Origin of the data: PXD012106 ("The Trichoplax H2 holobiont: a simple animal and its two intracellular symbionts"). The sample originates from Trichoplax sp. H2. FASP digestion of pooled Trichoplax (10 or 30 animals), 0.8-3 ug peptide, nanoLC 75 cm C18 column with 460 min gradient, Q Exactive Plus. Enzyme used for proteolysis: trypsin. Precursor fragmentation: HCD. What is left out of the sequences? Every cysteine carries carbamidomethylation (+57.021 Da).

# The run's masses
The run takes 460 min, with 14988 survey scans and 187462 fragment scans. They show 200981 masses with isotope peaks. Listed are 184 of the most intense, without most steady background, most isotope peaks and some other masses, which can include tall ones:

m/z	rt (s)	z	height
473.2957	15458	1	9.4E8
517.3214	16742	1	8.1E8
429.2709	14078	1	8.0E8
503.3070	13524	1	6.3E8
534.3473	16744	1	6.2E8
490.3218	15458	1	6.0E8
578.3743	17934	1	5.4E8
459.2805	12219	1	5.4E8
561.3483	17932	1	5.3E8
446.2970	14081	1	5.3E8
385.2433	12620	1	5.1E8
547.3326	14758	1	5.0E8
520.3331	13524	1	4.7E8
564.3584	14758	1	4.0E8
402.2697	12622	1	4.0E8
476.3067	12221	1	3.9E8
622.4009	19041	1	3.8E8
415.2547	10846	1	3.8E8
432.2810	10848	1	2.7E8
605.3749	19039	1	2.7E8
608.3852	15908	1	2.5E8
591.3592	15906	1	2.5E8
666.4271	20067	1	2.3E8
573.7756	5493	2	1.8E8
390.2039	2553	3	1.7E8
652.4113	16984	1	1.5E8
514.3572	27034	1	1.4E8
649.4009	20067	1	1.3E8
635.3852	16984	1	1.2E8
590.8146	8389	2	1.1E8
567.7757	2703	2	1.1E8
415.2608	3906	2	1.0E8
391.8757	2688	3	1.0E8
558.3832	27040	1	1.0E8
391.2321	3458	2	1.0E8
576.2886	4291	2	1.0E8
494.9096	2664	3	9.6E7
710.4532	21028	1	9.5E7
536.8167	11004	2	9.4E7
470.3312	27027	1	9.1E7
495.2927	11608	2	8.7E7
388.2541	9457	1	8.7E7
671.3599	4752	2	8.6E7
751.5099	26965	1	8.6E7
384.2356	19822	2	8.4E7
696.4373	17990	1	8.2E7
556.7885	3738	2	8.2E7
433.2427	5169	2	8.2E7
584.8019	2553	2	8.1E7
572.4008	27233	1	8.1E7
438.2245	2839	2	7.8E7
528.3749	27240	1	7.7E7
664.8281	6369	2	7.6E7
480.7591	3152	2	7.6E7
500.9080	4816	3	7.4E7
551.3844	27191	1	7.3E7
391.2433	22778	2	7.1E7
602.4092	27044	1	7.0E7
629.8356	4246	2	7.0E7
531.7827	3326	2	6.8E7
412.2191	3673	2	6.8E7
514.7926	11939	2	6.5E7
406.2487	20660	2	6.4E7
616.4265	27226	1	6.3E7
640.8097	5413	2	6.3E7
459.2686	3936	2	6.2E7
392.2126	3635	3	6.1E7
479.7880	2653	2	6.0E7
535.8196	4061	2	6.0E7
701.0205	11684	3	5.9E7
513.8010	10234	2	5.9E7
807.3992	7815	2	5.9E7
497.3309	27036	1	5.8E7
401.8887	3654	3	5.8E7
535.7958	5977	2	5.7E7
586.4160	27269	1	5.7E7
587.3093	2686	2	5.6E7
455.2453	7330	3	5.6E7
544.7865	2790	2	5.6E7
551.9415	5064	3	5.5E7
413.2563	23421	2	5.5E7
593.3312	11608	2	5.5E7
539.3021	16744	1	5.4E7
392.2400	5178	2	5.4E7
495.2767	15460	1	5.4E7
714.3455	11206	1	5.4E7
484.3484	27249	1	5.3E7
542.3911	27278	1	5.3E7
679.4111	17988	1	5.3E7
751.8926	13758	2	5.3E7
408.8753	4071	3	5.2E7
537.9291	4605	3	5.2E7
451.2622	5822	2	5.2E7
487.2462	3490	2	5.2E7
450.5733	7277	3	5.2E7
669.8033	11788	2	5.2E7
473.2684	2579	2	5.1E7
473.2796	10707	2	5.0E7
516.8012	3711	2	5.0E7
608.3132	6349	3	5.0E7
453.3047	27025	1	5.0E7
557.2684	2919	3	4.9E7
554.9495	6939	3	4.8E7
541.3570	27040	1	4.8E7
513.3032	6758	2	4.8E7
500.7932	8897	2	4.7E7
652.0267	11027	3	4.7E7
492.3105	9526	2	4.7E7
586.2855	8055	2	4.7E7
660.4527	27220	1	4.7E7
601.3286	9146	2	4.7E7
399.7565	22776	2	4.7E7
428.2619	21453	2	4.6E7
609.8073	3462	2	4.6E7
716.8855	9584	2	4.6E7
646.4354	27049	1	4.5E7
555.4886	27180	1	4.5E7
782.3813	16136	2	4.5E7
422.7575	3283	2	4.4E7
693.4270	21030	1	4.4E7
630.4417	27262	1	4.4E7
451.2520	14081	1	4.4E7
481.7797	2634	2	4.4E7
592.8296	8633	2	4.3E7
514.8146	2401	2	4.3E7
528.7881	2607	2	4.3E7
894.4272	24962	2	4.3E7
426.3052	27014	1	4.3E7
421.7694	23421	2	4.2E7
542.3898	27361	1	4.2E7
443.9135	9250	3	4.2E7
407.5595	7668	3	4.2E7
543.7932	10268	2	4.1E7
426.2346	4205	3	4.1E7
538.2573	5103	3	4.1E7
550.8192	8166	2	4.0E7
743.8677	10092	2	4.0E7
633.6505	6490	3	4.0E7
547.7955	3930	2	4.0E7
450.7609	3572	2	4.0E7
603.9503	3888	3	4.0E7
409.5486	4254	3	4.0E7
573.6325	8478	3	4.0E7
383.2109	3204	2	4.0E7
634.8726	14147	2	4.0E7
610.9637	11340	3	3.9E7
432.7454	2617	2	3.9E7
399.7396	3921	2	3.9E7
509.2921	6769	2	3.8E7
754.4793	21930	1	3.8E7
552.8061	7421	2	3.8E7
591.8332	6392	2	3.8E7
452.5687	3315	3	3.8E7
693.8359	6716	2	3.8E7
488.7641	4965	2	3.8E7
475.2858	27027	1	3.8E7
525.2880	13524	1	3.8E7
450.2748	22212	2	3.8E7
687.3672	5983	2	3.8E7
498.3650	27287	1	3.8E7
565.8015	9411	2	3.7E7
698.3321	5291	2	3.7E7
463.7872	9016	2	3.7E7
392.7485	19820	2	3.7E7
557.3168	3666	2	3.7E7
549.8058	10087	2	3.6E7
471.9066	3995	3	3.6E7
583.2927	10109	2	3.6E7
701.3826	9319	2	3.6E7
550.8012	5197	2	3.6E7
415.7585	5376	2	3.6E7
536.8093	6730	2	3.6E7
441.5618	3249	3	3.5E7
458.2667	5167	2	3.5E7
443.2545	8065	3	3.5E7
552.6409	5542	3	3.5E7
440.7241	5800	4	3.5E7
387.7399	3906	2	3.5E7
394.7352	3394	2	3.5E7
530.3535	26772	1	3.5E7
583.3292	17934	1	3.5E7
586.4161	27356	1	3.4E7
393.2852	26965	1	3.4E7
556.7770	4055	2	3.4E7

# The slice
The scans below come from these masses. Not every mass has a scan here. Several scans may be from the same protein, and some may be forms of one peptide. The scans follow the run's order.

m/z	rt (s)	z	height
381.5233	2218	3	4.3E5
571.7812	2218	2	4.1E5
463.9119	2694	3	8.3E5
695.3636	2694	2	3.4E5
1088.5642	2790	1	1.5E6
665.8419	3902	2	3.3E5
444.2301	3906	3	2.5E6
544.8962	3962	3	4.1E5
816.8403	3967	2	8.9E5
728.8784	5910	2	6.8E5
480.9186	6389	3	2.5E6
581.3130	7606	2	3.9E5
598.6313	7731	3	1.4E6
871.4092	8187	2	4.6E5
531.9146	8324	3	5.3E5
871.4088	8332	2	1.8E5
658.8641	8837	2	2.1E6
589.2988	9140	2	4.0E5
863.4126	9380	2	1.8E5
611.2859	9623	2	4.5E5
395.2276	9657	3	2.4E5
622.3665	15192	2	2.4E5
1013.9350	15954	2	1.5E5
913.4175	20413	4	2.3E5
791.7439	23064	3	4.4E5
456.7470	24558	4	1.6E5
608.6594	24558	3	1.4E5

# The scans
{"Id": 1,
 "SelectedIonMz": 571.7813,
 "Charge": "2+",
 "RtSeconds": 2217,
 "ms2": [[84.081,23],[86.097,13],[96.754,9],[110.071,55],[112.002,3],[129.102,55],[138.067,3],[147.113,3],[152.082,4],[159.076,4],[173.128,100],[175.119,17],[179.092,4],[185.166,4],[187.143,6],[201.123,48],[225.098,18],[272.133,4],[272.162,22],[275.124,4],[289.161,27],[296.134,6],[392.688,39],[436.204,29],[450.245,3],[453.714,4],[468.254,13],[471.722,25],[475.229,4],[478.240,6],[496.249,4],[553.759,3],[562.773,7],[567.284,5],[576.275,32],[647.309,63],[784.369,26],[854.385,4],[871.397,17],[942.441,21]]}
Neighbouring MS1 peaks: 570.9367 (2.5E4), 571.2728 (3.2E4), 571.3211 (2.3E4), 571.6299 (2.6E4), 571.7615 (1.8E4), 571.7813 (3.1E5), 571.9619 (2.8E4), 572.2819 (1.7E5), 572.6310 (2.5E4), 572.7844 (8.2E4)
Assignment: SLASHATGENR 99%
Identified fragments: a2 at 173.128 | y6 at 647.309 | immonium H at 110.071 | b2 at 201.123 | y7 2+ at 392.688 | y5 at 576.275 | y8 2+ at 436.204 | y2 at 289.161 | y7 at 784.369 | y9 2+ at 471.722 | b3 at 272.162 | y9 at 942.441 | internal SH at 225.098 | y8 at 871.397 | y1 at 175.119 | a5 at 468.254 | immonium L/I at 86.097 | precursor-H2O 2+ at 562.773 | internal ASH at 296.134 | b5-H2O at 478.240 | b6 at 567.284 | b5 at 496.249 | y4 at 475.229 | y2-NH3 at 272.133 | internal AS at 159.076

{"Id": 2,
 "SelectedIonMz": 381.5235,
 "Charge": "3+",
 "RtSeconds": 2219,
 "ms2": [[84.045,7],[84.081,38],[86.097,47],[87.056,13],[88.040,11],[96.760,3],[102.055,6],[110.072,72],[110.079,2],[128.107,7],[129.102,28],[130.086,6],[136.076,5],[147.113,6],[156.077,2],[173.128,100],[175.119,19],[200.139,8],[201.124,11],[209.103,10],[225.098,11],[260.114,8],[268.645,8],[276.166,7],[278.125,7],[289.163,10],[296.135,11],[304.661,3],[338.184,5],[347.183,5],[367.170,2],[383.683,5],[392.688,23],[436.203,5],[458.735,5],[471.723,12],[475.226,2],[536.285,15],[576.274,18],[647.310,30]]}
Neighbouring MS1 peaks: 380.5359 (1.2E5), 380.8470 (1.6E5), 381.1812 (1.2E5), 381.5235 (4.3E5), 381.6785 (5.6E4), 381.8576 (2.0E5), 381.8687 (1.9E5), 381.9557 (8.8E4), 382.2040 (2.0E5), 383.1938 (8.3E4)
The same neutral mass as scan 1, in a different charge state and at about the same time. Shared peaks include scan 1's y1, y2, y4, y5, y6, y7 2+, y8 2+ and y9 2+.
Assignment: SLASHATGENR 99%
Identified fragments: a2 at 173.128 | immonium H at 110.072 | immonium L/I at 86.097 | y6 at 647.310 | y7 2+ at 392.688 | y1 at 175.119 | y5 at 576.274 | immonium N at 87.056 | y9 2+ at 471.723 | b2 at 201.124 | internal SH at 225.098 | internal ASH at 296.135 | internal HA at 209.103 | y2 at 289.163 | internal ASH-H2O at 278.125 | immonium E-H2O at 84.045 | immonium E at 102.055 | y8 2+ at 436.203 | y7-H2O 2+ at 383.683 | y4 at 475.226 | internal ASHA at 367.170

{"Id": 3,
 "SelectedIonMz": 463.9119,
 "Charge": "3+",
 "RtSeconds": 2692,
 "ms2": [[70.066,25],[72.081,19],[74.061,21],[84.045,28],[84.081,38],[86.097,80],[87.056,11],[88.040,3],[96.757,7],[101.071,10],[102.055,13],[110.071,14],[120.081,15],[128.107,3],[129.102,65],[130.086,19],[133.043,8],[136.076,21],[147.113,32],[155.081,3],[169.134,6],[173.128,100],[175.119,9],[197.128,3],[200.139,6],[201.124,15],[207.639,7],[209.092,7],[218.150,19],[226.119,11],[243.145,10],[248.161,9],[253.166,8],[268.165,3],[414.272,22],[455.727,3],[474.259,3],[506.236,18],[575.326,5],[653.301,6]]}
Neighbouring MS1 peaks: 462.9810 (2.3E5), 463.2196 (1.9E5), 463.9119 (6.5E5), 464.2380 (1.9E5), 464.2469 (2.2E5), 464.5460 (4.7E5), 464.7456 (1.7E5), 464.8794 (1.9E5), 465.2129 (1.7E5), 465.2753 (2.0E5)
Assignment: SLNKTEDSTPVAK 90%
Identified fragments: a2 at 173.128 | immonium L/I at 86.097 | y1-H2O at 129.102 | immonium K-NH3 at 84.081 | y1 at 147.113 | immonium E-H2O at 84.045 | immonium P at 70.066 | y4 at 414.272 | y1 2+ at 74.061 | y1-NH3 at 130.086 | immonium V at 72.081 | y2 at 218.150 | b2 at 201.124 | immonium E at 102.055 | immonium N at 87.056 | internal NK at 243.145 | y4 2+ at 207.639 | internal PV-CO at 169.134 | y2-H2O at 200.139 | immonium D at 88.040 | internal PV at 197.128 | internal PVA at 268.165

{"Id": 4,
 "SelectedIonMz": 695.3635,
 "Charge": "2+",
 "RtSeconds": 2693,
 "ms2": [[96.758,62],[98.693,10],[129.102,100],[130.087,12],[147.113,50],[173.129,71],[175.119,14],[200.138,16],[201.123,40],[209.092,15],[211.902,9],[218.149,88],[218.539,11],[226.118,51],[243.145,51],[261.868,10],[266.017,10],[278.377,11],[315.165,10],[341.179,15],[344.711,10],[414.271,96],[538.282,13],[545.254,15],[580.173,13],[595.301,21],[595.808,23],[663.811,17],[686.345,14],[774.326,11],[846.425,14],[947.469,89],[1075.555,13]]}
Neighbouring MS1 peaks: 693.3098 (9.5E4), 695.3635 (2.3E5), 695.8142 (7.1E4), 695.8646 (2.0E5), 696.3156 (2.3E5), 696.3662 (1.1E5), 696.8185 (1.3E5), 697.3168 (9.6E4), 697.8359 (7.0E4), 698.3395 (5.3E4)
Same neutral mass as scan 3, at another charge and at about the same time. Shared peaks include that scan's b2, y1, y2 and y4.
Assignment: SLNKTEDSTPVAK 99%
Identified fragments: y1-H2O at 129.102 | y4 at 414.271 | y9 at 947.469 | y2 at 218.149 | a2 at 173.129 | internal NK at 243.145 | y1 at 147.113 | b2 at 201.123 | y11 2+ iso1 at 595.808 | y11 2+ at 595.301 | y2-H2O at 200.138 | y8 at 846.425 | y10 at 1075.555 | y10 2+ at 538.282 | y1-NH3 at 130.087 | b3 at 315.165

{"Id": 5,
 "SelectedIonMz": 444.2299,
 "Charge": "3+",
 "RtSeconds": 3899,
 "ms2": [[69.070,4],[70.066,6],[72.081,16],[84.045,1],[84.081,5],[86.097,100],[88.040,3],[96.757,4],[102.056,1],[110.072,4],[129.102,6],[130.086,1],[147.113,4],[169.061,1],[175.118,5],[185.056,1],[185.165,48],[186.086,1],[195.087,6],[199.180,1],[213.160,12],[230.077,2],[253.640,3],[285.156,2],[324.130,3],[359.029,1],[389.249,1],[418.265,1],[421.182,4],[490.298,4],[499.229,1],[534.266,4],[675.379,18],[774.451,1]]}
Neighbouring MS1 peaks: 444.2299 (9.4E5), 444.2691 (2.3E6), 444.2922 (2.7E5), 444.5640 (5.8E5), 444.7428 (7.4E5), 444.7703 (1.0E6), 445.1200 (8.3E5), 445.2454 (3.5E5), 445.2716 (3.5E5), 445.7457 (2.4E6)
Assignment: GHEPIIDGDLHK 99%
Identified fragments: immonium L/I at 86.097 | b2 at 195.087 | y1-H2O at 129.102 | immonium P at 70.066 | immonium K-NH3 at 84.081 | b5 at 534.266 | immonium H at 110.072 | y1 at 147.113 | b4 at 421.182 | b3 at 324.130 | immonium D at 88.040 | y5 2+ at 285.156 | immonium E-H2O at 84.045 | y1-NH3 at 130.086 | immonium E at 102.056

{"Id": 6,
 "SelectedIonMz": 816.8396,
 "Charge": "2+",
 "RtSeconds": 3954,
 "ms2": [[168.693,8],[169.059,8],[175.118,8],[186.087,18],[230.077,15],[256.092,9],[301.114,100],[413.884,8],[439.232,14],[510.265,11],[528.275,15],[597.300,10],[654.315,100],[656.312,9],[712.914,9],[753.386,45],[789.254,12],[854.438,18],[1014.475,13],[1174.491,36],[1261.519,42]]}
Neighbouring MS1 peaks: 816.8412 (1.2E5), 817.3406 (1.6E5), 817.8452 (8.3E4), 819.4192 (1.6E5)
Assignment: ANDASCCTVGSATYR 99%
Identified fragments: y6 at 654.315 | b3 at 301.114 | y7 at 753.386 | y11 at 1261.519 | y10 at 1174.491 | y8 at 854.438 | b2 at 186.087 | internal ND at 230.077 | y3 at 439.232 | y9 at 1014.475 | y4 at 510.265 | y5 at 597.300 | b2-NH3 at 169.059 | y1 at 175.118

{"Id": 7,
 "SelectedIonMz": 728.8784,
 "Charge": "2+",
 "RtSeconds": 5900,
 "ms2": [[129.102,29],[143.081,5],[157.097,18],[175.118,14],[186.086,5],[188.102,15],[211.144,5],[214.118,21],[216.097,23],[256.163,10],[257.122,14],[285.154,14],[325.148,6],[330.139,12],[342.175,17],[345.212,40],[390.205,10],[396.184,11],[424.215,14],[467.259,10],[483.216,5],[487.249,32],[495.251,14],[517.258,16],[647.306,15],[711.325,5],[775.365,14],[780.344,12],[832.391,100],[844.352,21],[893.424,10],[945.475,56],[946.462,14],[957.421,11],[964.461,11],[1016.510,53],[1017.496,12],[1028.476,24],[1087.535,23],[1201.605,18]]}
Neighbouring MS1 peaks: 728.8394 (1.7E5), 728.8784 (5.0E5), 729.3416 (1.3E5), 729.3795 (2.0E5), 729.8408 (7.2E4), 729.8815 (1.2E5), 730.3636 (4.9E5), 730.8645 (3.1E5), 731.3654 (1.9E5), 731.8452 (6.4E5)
Assignment: GVVNAALGQEQQSR 99%
Identified fragments: y7 at 832.391 | y8 at 945.475 | y9 at 1016.510 | a2 at 129.102 | internal QS at 216.097 | y10 at 1087.535 | internal VN at 214.118 | b2 at 157.097 | y11 at 1201.605 | internal QS-CO at 188.102 | y5 at 647.306 | y6 at 775.365 | y1 at 175.118 | b5-NH3 at 424.215 | internal QQ at 257.122 | internal VNA at 285.154 | b6-NH3 at 495.251 | y3 at 390.205 | b3 at 256.163 | internal AA at 143.081 | internal NA at 186.086

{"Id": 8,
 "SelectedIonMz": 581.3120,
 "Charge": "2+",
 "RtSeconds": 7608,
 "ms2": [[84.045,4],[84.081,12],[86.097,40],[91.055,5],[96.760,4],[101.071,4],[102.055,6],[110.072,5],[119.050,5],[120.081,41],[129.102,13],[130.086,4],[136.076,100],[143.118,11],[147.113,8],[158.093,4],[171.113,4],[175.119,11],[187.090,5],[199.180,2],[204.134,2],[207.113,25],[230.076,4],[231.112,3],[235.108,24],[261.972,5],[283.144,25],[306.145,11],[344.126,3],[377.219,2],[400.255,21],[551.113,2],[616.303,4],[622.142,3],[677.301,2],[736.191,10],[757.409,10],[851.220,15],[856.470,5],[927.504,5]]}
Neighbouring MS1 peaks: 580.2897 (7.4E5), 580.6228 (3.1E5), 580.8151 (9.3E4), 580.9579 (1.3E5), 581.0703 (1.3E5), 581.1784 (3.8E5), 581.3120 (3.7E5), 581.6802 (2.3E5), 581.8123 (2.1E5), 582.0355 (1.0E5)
Assignment: YAAVEEVPGVK 99%
Identified fragments: immonium Y at 136.076 | a2 at 207.113 | b2 at 235.108 | y4 at 400.255 | y1-H2O at 129.102 | immonium K-NH3 at 84.081 | b3 at 306.145 | internal AV-CO at 143.118 | y7 at 757.409 | y1 at 147.113 | immonium E at 102.055 | y8 at 856.470 | internal AV at 171.113 | immonium E-H2O at 84.045 | y1-NH3 at 130.086

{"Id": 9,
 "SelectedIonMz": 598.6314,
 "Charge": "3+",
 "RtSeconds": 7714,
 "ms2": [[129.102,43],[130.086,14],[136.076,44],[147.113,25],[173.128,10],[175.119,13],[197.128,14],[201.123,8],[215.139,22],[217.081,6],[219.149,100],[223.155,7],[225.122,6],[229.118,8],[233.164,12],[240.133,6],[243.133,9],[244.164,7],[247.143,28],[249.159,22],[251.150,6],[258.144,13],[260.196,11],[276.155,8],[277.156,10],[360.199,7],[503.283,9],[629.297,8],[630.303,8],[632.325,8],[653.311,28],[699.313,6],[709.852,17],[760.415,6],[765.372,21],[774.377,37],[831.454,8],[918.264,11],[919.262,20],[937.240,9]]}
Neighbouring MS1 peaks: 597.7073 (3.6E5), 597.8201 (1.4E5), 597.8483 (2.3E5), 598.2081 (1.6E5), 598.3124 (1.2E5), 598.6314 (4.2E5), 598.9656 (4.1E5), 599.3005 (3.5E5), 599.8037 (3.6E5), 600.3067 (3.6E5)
Assignment: FVELTDEEAKEVQEK 99%
Identified fragments: a2 at 219.149 | y1-H2O at 129.102 | y13 2+ at 774.377 | y11 2+ at 653.311 | b2 at 247.143 | y1 at 147.113 | internal LT at 215.139 | y13-H2O 2+ at 765.372 | y12 2+ at 709.852 | internal LT-H2O at 197.128 | y1-NH3 at 130.086 | y2-H2O at 258.144 | y4 at 503.283 | internal EL at 243.133 | internal VE at 229.118 | y7 at 831.454 | y2 at 276.155 | internal VE-CO at 201.123 | y5 at 632.325 | internal EL-H2O at 225.122 | internal TD at 217.081 | y6 at 760.415

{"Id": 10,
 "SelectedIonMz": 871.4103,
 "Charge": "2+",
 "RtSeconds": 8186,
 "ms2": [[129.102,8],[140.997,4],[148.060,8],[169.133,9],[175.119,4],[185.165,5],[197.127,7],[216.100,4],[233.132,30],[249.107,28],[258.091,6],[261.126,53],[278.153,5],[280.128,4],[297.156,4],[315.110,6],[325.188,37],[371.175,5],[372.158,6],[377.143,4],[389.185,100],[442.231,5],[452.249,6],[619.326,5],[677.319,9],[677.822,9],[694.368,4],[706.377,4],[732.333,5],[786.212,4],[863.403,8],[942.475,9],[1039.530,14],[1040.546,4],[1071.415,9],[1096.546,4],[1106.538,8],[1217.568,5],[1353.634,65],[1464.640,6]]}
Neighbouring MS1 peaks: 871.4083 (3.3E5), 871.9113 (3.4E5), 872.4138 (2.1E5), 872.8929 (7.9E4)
Assignment: M[Oxidation]LQPCGPPPEKLETE 99%
Identified fragments: b3 at 389.185 | y12 at 1353.634 | b2 at 261.126 | b3-CH4SO at 325.188 | a2 at 233.132 | y2 at 249.107 | y9 at 1039.530 | y12 2+ iso1 at 677.822 | y12 2+ at 677.319 | y8 at 942.475 | y1 at 148.060 | b2-CH4SO at 197.127 | internal PPEK at 452.249 | internal PC at 258.091 | b3-NH3 at 372.158 | internal PCG at 315.110 | b3-H2O at 371.175 | y5 at 619.326 | y13-H2O 2+ at 732.333 | y10 at 1096.546

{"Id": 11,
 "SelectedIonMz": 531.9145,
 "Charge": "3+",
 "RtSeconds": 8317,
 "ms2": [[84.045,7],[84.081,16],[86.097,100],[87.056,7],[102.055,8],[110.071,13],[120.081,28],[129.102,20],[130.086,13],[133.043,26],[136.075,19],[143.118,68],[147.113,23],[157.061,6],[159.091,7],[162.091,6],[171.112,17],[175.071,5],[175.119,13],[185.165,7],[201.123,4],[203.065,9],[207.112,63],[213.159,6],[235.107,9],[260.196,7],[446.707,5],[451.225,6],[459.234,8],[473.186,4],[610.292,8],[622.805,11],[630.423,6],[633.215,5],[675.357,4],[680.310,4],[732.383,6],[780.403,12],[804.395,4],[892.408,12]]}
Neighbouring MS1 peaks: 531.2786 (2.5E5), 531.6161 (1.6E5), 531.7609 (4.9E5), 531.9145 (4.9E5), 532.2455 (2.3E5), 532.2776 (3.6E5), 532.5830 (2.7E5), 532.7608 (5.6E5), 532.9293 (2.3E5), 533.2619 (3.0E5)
Assignment: SFDPTEHGLSSNFR 90%
Identified fragments: immonium L/I at 86.097 | internal GL-CO at 143.118 | a2 at 207.112 | immonium F at 120.081 | internal GL at 171.112 | immonium H at 110.071 | y1 at 175.119 | y7 at 780.403 | y11 2+ at 622.805 | b2 at 235.107 | y8 2+ at 459.234 | immonium E at 102.055 | y5 at 610.292 | immonium N at 87.056 | immonium E-H2O at 84.045 | internal SS-H2O at 157.061 | internal SS at 175.071 | internal LS at 201.123 | y12 2+ at 680.310

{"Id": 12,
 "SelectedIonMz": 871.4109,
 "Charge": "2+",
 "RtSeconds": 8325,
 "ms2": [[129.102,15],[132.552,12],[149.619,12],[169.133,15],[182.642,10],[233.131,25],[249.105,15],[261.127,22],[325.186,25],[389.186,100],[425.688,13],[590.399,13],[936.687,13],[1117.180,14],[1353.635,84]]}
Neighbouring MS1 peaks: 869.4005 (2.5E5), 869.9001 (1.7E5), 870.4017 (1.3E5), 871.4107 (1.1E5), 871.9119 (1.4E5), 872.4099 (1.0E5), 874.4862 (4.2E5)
The same precursor as scan 10, but 2 min later. Recurring here: that scan's b2, b3, y2 and y12.
Assignment: M[Oxidation]LQPCGPPPEKLETE 60%
Identified fragments: b3 at 389.186 | y12 at 1353.635 | b3-CH4SO at 325.186 | a2 at 233.131 | b2 at 261.127 | y2 at 249.105

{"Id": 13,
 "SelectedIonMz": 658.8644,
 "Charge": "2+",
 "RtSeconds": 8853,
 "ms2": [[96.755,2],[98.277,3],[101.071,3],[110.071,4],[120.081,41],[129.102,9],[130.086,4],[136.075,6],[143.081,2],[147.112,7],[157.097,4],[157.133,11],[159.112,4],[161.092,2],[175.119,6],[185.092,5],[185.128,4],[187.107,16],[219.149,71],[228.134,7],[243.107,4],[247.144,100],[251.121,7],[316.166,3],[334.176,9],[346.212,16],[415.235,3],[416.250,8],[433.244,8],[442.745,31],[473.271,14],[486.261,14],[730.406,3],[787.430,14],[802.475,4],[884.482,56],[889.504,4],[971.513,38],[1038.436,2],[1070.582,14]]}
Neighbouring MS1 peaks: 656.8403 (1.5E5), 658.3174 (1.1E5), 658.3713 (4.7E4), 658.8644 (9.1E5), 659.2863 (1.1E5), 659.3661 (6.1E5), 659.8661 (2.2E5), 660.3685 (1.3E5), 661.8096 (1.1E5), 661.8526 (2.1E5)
Assignment: VFVSPGGSLGPTAK 99%
Identified fragments: b2 at 247.144 | a2 at 219.149 | y10 at 884.482 | immonium F at 120.081 | y11 at 971.513 | y10 2+ at 442.745 | internal VS at 187.107 | b3 at 346.212 | y12 at 1070.582 | y5 at 473.271 | y9 at 787.430 | y11 2+ at 486.261 | internal FVS at 334.176 | y1-H2O at 129.102 | b4 at 433.244 | y4 at 416.250 | y1 at 147.112 | internal SP at 185.092 | y1-NH3 at 130.086 | internal SP-CO at 157.097 | internal VS-CO at 159.112 | internal FVS-H2O at 316.166 | y8 at 730.406 | b4-H2O at 415.235

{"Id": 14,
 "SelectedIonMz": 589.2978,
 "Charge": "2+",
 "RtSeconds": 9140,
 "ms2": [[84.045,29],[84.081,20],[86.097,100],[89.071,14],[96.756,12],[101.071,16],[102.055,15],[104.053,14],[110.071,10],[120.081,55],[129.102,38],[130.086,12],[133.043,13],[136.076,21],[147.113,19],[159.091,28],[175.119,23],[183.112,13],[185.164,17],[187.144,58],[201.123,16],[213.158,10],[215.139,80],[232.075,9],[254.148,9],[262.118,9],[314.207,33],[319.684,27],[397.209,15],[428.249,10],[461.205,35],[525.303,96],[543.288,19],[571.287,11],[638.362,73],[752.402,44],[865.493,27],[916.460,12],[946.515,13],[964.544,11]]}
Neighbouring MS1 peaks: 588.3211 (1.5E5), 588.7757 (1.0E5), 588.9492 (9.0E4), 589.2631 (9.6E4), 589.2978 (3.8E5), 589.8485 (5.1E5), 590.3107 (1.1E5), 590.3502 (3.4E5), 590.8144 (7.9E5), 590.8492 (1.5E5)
Assignment: FNPSLLESDR 45%; or PYDELAARDK 5%
Identified fragments, assuming the first: immonium L/I at 86.097 | immonium F at 120.081 | immonium E-H2O at 84.045 | y1 at 175.119 | immonium E at 102.055 | y8 at 916.460 | b2 at 262.118
Apparently also in the isolation window: TIVINPPTAPR (2+, m/z 589.85): b2 at 215.139 | b3 at 314.207 | y6 at 638.362 | y7 at 752.402 | y8 at 865.493

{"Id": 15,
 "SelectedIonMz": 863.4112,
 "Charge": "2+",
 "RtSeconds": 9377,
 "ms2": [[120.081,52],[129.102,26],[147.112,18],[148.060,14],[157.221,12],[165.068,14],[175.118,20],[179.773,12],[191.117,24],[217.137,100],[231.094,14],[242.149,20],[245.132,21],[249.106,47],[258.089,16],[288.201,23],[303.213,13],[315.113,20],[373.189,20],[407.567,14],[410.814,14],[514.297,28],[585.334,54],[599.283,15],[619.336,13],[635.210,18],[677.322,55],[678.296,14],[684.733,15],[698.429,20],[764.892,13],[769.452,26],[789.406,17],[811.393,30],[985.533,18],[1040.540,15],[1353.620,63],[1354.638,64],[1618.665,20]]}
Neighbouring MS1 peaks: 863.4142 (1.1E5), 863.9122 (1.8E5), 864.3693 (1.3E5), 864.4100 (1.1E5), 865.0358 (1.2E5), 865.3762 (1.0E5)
Compared with scan 10, this peptide measures about 16.00 Da lighter. The peaks in common include scan 10's y1, y2, y5, y12 and y12 2+. Moved by the same mass: that scan's b2 to 245.132, b3 to 373.189.
Assignment: MLQPCGPPPEKLETE 90%
Identified fragments: a2 at 217.137 | y12 at 1353.620 | y12 2+ at 677.322 | y2 at 249.106 | b2 at 245.132 | b3 at 373.189 | internal PCG at 315.113 | y2-H2O at 231.094 | y1 at 148.060 | y5 at 619.336

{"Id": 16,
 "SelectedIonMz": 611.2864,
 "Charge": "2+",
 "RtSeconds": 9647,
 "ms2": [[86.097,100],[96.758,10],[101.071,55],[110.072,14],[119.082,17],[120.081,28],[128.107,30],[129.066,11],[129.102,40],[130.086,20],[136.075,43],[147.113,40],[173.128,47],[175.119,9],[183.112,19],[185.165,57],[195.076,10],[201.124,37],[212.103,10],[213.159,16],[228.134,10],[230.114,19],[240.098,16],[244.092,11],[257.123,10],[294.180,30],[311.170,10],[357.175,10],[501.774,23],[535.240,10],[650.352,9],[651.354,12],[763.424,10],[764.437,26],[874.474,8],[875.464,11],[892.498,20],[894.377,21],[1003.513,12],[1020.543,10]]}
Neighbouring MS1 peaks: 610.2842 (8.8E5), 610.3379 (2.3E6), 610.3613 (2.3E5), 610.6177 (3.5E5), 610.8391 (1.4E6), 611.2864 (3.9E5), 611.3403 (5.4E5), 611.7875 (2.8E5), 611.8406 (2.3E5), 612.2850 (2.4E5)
Assignment: LVDPFDSGDEK 90%
Identified fragments: immonium L/I at 86.097 | a2 at 185.165 | y1-H2O at 129.102 | y1 at 147.113 | immonium F at 120.081 | y8 at 894.377 | y1-NH3 at 130.086 | b2 at 213.159 | y5 at 535.240

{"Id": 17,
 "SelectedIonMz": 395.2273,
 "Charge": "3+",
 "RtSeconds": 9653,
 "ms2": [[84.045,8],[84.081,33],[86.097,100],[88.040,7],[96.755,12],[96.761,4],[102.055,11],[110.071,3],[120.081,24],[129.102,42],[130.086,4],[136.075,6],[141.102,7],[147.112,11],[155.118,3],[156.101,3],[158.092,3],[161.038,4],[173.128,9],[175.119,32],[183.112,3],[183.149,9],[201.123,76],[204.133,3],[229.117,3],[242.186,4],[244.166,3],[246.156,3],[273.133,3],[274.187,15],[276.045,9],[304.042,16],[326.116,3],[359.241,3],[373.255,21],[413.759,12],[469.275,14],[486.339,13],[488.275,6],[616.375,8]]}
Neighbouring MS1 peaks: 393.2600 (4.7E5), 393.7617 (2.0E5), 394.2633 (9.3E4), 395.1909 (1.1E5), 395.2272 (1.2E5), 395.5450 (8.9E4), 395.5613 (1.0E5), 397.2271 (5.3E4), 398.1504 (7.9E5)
Assignment: DIEPLKELAR 99%
Identified fragments: immonium L/I at 86.097 | a2 at 201.123 | immonium K-NH3 at 84.081 | y1 at 175.119 | y8-H2O 2+ at 469.275 | y7 2+ at 413.759 | immonium E at 102.055 | immonium E-H2O at 84.045 | y5 at 616.375 | a1 at 88.040 | y4 at 488.275 | internal LK at 242.186 | y3 at 359.241 | b2 at 229.117 | y2 at 246.156 | y1-NH3 at 158.092

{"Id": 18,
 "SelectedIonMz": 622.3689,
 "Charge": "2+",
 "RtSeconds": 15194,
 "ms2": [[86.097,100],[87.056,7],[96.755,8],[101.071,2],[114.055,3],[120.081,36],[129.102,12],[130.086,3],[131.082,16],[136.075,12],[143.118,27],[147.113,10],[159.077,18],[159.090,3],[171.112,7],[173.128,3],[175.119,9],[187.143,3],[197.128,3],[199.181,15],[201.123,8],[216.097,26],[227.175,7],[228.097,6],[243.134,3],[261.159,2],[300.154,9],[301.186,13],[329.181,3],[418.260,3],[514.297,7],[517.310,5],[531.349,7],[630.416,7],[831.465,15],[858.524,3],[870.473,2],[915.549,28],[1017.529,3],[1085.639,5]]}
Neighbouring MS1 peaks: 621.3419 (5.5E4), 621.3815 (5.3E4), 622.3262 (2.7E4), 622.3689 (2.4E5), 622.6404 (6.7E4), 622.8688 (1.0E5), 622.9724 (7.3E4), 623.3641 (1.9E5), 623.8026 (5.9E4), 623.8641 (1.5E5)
Assignment: unassigned

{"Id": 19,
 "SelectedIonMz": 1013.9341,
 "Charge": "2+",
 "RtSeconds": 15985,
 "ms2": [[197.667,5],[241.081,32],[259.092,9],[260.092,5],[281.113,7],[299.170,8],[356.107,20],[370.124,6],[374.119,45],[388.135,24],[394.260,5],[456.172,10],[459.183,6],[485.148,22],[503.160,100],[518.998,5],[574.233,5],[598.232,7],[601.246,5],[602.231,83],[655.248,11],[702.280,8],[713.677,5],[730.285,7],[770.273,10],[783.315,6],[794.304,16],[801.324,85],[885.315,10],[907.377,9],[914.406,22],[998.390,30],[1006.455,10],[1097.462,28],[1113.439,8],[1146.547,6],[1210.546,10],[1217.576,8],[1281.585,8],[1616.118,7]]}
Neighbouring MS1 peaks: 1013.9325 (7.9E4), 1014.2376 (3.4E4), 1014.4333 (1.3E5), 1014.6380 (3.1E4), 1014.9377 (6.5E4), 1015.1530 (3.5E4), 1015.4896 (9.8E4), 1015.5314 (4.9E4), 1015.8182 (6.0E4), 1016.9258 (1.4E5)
Assignment: PSSCPKCGGTDIDYDQAR 55%
Identified fragments: y11 at 1210.546 | b11 2+ at 574.233

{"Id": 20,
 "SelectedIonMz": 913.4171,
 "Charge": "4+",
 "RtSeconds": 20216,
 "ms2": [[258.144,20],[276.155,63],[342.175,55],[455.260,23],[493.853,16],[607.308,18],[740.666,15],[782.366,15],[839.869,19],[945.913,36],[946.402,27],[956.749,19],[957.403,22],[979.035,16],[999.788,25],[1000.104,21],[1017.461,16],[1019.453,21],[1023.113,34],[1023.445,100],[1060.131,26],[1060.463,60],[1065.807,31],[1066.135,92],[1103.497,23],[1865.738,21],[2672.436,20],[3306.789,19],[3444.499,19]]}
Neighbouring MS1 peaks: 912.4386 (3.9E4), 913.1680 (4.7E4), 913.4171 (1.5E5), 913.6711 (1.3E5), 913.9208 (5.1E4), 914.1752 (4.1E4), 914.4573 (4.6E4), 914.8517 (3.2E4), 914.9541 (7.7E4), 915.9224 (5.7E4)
Assignment: no confident match

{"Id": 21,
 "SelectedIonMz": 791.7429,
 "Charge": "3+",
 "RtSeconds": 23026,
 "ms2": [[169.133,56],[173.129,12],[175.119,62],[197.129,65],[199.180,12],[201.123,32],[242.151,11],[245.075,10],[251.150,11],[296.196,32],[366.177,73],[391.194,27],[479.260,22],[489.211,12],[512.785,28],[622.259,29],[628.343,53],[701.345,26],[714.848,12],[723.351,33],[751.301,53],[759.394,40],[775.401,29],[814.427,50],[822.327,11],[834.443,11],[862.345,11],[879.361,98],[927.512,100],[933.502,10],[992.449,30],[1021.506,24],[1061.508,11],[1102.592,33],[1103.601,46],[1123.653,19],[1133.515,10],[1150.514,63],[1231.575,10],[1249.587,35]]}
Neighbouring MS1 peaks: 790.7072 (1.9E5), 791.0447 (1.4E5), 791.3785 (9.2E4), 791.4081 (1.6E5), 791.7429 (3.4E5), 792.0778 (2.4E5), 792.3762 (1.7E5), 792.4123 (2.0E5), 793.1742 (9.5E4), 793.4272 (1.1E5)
Assignment: no peptide assigned

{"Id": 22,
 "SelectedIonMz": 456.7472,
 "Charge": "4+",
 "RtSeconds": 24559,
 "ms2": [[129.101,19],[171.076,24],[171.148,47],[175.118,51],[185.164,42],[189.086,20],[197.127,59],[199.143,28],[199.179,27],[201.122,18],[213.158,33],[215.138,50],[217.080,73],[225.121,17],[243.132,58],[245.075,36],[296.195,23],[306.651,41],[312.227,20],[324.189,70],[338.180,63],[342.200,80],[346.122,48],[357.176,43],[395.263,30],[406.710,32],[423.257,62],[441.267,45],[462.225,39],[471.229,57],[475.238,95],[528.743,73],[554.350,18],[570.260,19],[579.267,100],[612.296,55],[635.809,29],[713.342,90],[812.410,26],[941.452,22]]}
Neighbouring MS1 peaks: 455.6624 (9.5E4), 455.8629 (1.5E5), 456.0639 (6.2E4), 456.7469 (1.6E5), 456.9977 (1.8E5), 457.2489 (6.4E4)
Assignment: ELVVLITDEVTHHYR 99%
Identified fragments: y9 2+ at 579.267 | y3 at 475.238 | y5 at 713.342 | b3 at 342.200 | internal TD at 217.080 | y8 2+ at 528.743 | b3-H2O at 324.189 | y2 at 338.180 | b4-H2O at 423.257 | b2 at 243.132 | y7 2+ at 471.229 | y4 at 612.296 | y1 at 175.118 | a2 at 215.138 | internal TDE at 346.122 | internal VV-CO at 171.148 | b4 at 441.267 | y5 2+ at 357.176 | internal LV-CO at 185.164 | y4 2+ at 306.651 | y7-H2O 2+ at 462.225 | internal DE at 245.075 | internal LV at 213.158 | y6 2+ at 406.710 | y10 2+ at 635.809 | internal VV at 199.143 | y6 at 812.410 | y7 at 941.452 | internal TD-CO at 189.086 | internal LVV at 312.227 | y9-H2O 2+ at 570.260 | internal VT at 201.122 | b5 at 554.350 | b2-H2O at 225.121

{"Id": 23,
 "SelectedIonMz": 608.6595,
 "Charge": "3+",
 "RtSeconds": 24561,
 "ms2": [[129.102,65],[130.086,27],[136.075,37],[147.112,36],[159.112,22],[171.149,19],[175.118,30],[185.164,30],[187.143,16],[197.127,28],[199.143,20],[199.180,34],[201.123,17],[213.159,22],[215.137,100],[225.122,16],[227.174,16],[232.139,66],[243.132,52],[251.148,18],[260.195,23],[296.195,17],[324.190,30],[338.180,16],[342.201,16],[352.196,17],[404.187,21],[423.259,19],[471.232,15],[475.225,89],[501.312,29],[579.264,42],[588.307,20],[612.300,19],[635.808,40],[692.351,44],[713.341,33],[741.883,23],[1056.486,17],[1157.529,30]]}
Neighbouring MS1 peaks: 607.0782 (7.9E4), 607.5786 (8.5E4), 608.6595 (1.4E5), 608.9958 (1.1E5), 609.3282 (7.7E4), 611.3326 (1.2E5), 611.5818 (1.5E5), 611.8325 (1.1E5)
Same neutral mass as scan 22, at another charge and at about the same time. Shared peaks include that scan's b3, y1, y2, y4, y5, y7 2+, y9 2+ and y10 2+.
Assignment: ELVVLITDEVTHHYR 99%
Identified fragments: a2 at 215.137 | b2 at 243.132 | y11 2+ at 692.351 | y9 2+ at 579.264 | y10 2+ at 635.808 | immonium Y at 136.075 | internal LI-CO at 199.180 | y5 at 713.341 | y9 at 1157.529 | internal LV-CO at 185.164 | b3-H2O at 324.190 | y1 at 175.118 | y12 2+ at 741.883 | internal LV at 213.159 | internal VV at 199.143 | internal VV-CO at 171.149 | b4-H2O at 423.259 | y4 at 612.300 | y8 at 1056.486 | internal VT at 201.123 | b2-H2O at 225.122 | b3 at 342.201 | internal LI at 227.174 | y2 at 338.180 | y7 2+ at 471.232

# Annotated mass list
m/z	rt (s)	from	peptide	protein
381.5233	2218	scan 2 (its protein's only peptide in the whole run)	SLASHATGENR	Uncharacterized protein (B3S8M3) (rests on one peptide)
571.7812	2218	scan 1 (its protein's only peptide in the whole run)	SLASHATGENR	Uncharacterized protein (B3S8M3) (rests on one peptide)
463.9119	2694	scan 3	SLNKTEDSTPVAK	Cohesin subunit SA-3 (B3RUA7)
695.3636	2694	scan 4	SLNKTEDSTPVAK	Cohesin subunit SA-3 (B3RUA7)
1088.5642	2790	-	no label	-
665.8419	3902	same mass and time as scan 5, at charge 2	GHEPIIDGDLHK	Nuclear migration protein nudC (B3RWQ1)
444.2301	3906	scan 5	GHEPIIDGDLHK	Nuclear migration protein nudC (B3RWQ1)
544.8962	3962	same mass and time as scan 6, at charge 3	ANDASCCTVGSATYR	Spondin domain-containing protein (B3RJW4)
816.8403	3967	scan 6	ANDASCCTVGSATYR	Spondin domain-containing protein (B3RJW4)
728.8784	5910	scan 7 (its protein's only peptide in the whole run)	GVVNAALGQEQQSR	Intraflagellar transport protein 56 (B3S987) (rests on one peptide)
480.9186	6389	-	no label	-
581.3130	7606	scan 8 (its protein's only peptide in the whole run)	YAAVEEVPGVK	SLC26A/SulP transporter domain-containing protein (B3RXX5) (rests on one peptide)
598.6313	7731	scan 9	FVELTDEEAKEVQEK	Nuclear migration protein nudC (B3RWQ1)
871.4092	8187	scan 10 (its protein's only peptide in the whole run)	M[Oxidation]LQPCGPPPEKLETE	Splicing factor 3B subunit 5 (B3RPW7) (rests on one peptide)
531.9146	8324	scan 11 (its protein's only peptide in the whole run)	SFDPTEHGLSSNFR	Selenide, water dikinase (B3S0L2) (rests on one peptide)
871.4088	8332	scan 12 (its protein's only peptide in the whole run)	M[Oxidation]LQPCGPPPEKLETE (uncertain)	Splicing factor 3B subunit 5 (B3RPW7), if the peptide is right (rests on one peptide)
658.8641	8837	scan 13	VFVSPGGSLGPTAK	Spondin domain-containing protein (B3RJW4)
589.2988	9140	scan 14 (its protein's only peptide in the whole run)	FNPSLLESDR (only a guess)	Protein-L-isoaspartate O-methyltransferase (B3RJQ6), if the peptide is right (rests on one peptide)
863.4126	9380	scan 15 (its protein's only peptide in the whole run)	MLQPCGPPPEKLETE	Splicing factor 3B subunit 5 (B3RPW7) (rests on one peptide)
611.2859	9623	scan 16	LVDPFDSGDEK	glycogenin glucosyltransferase (B3S7L1)
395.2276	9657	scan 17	DIEPLKELAR	Cohesin subunit SA-3 (B3RUA7)
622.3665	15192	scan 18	no label	-
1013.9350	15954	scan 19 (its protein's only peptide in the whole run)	PSSCPKCGGTDIDYDQAR (uncertain)	B-related factor 1 (B3SCR1), if the peptide is right (rests on one peptide)
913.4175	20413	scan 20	no label	-
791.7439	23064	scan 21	no label	-
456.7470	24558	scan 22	ELVVLITDEVTHHYR	glycogenin glucosyltransferase (B3S7L1)
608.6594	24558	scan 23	ELVVLITDEVTHHYR	glycogenin glucosyltransferase (B3S7L1)

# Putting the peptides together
- Scans 3, 4 and 17: 2 peptides of Cohesin subunit SA-3 (TRIADDRAFT_55216, B3RUA7, Trichoplax adhaerens). These scans cover residues 85-97 and 890-899 of its 1186 residues.
- Scans 5 and 9: 2 peptides of Nuclear migration protein nudC (TRIADDRAFT_37765, B3RWQ1, Trichoplax adhaerens). These scans cover residues 102-116 and 203-214 of its 321 residues.
- Scans 6 and 13: 2 peptides of Spondin domain-containing protein (TRIADDRAFT_52700, B3RJW4, Trichoplax adhaerens). These scans cover residues 22-36 and 153-166 of its 533 residues.
- Scans 16, 22 and 23: 2 peptides of glycogenin glucosyltransferase (TRIADDRAFT_30669, B3S7L1, Trichoplax adhaerens). These scans cover residues 36-50 and 62-72 of its 295 residues.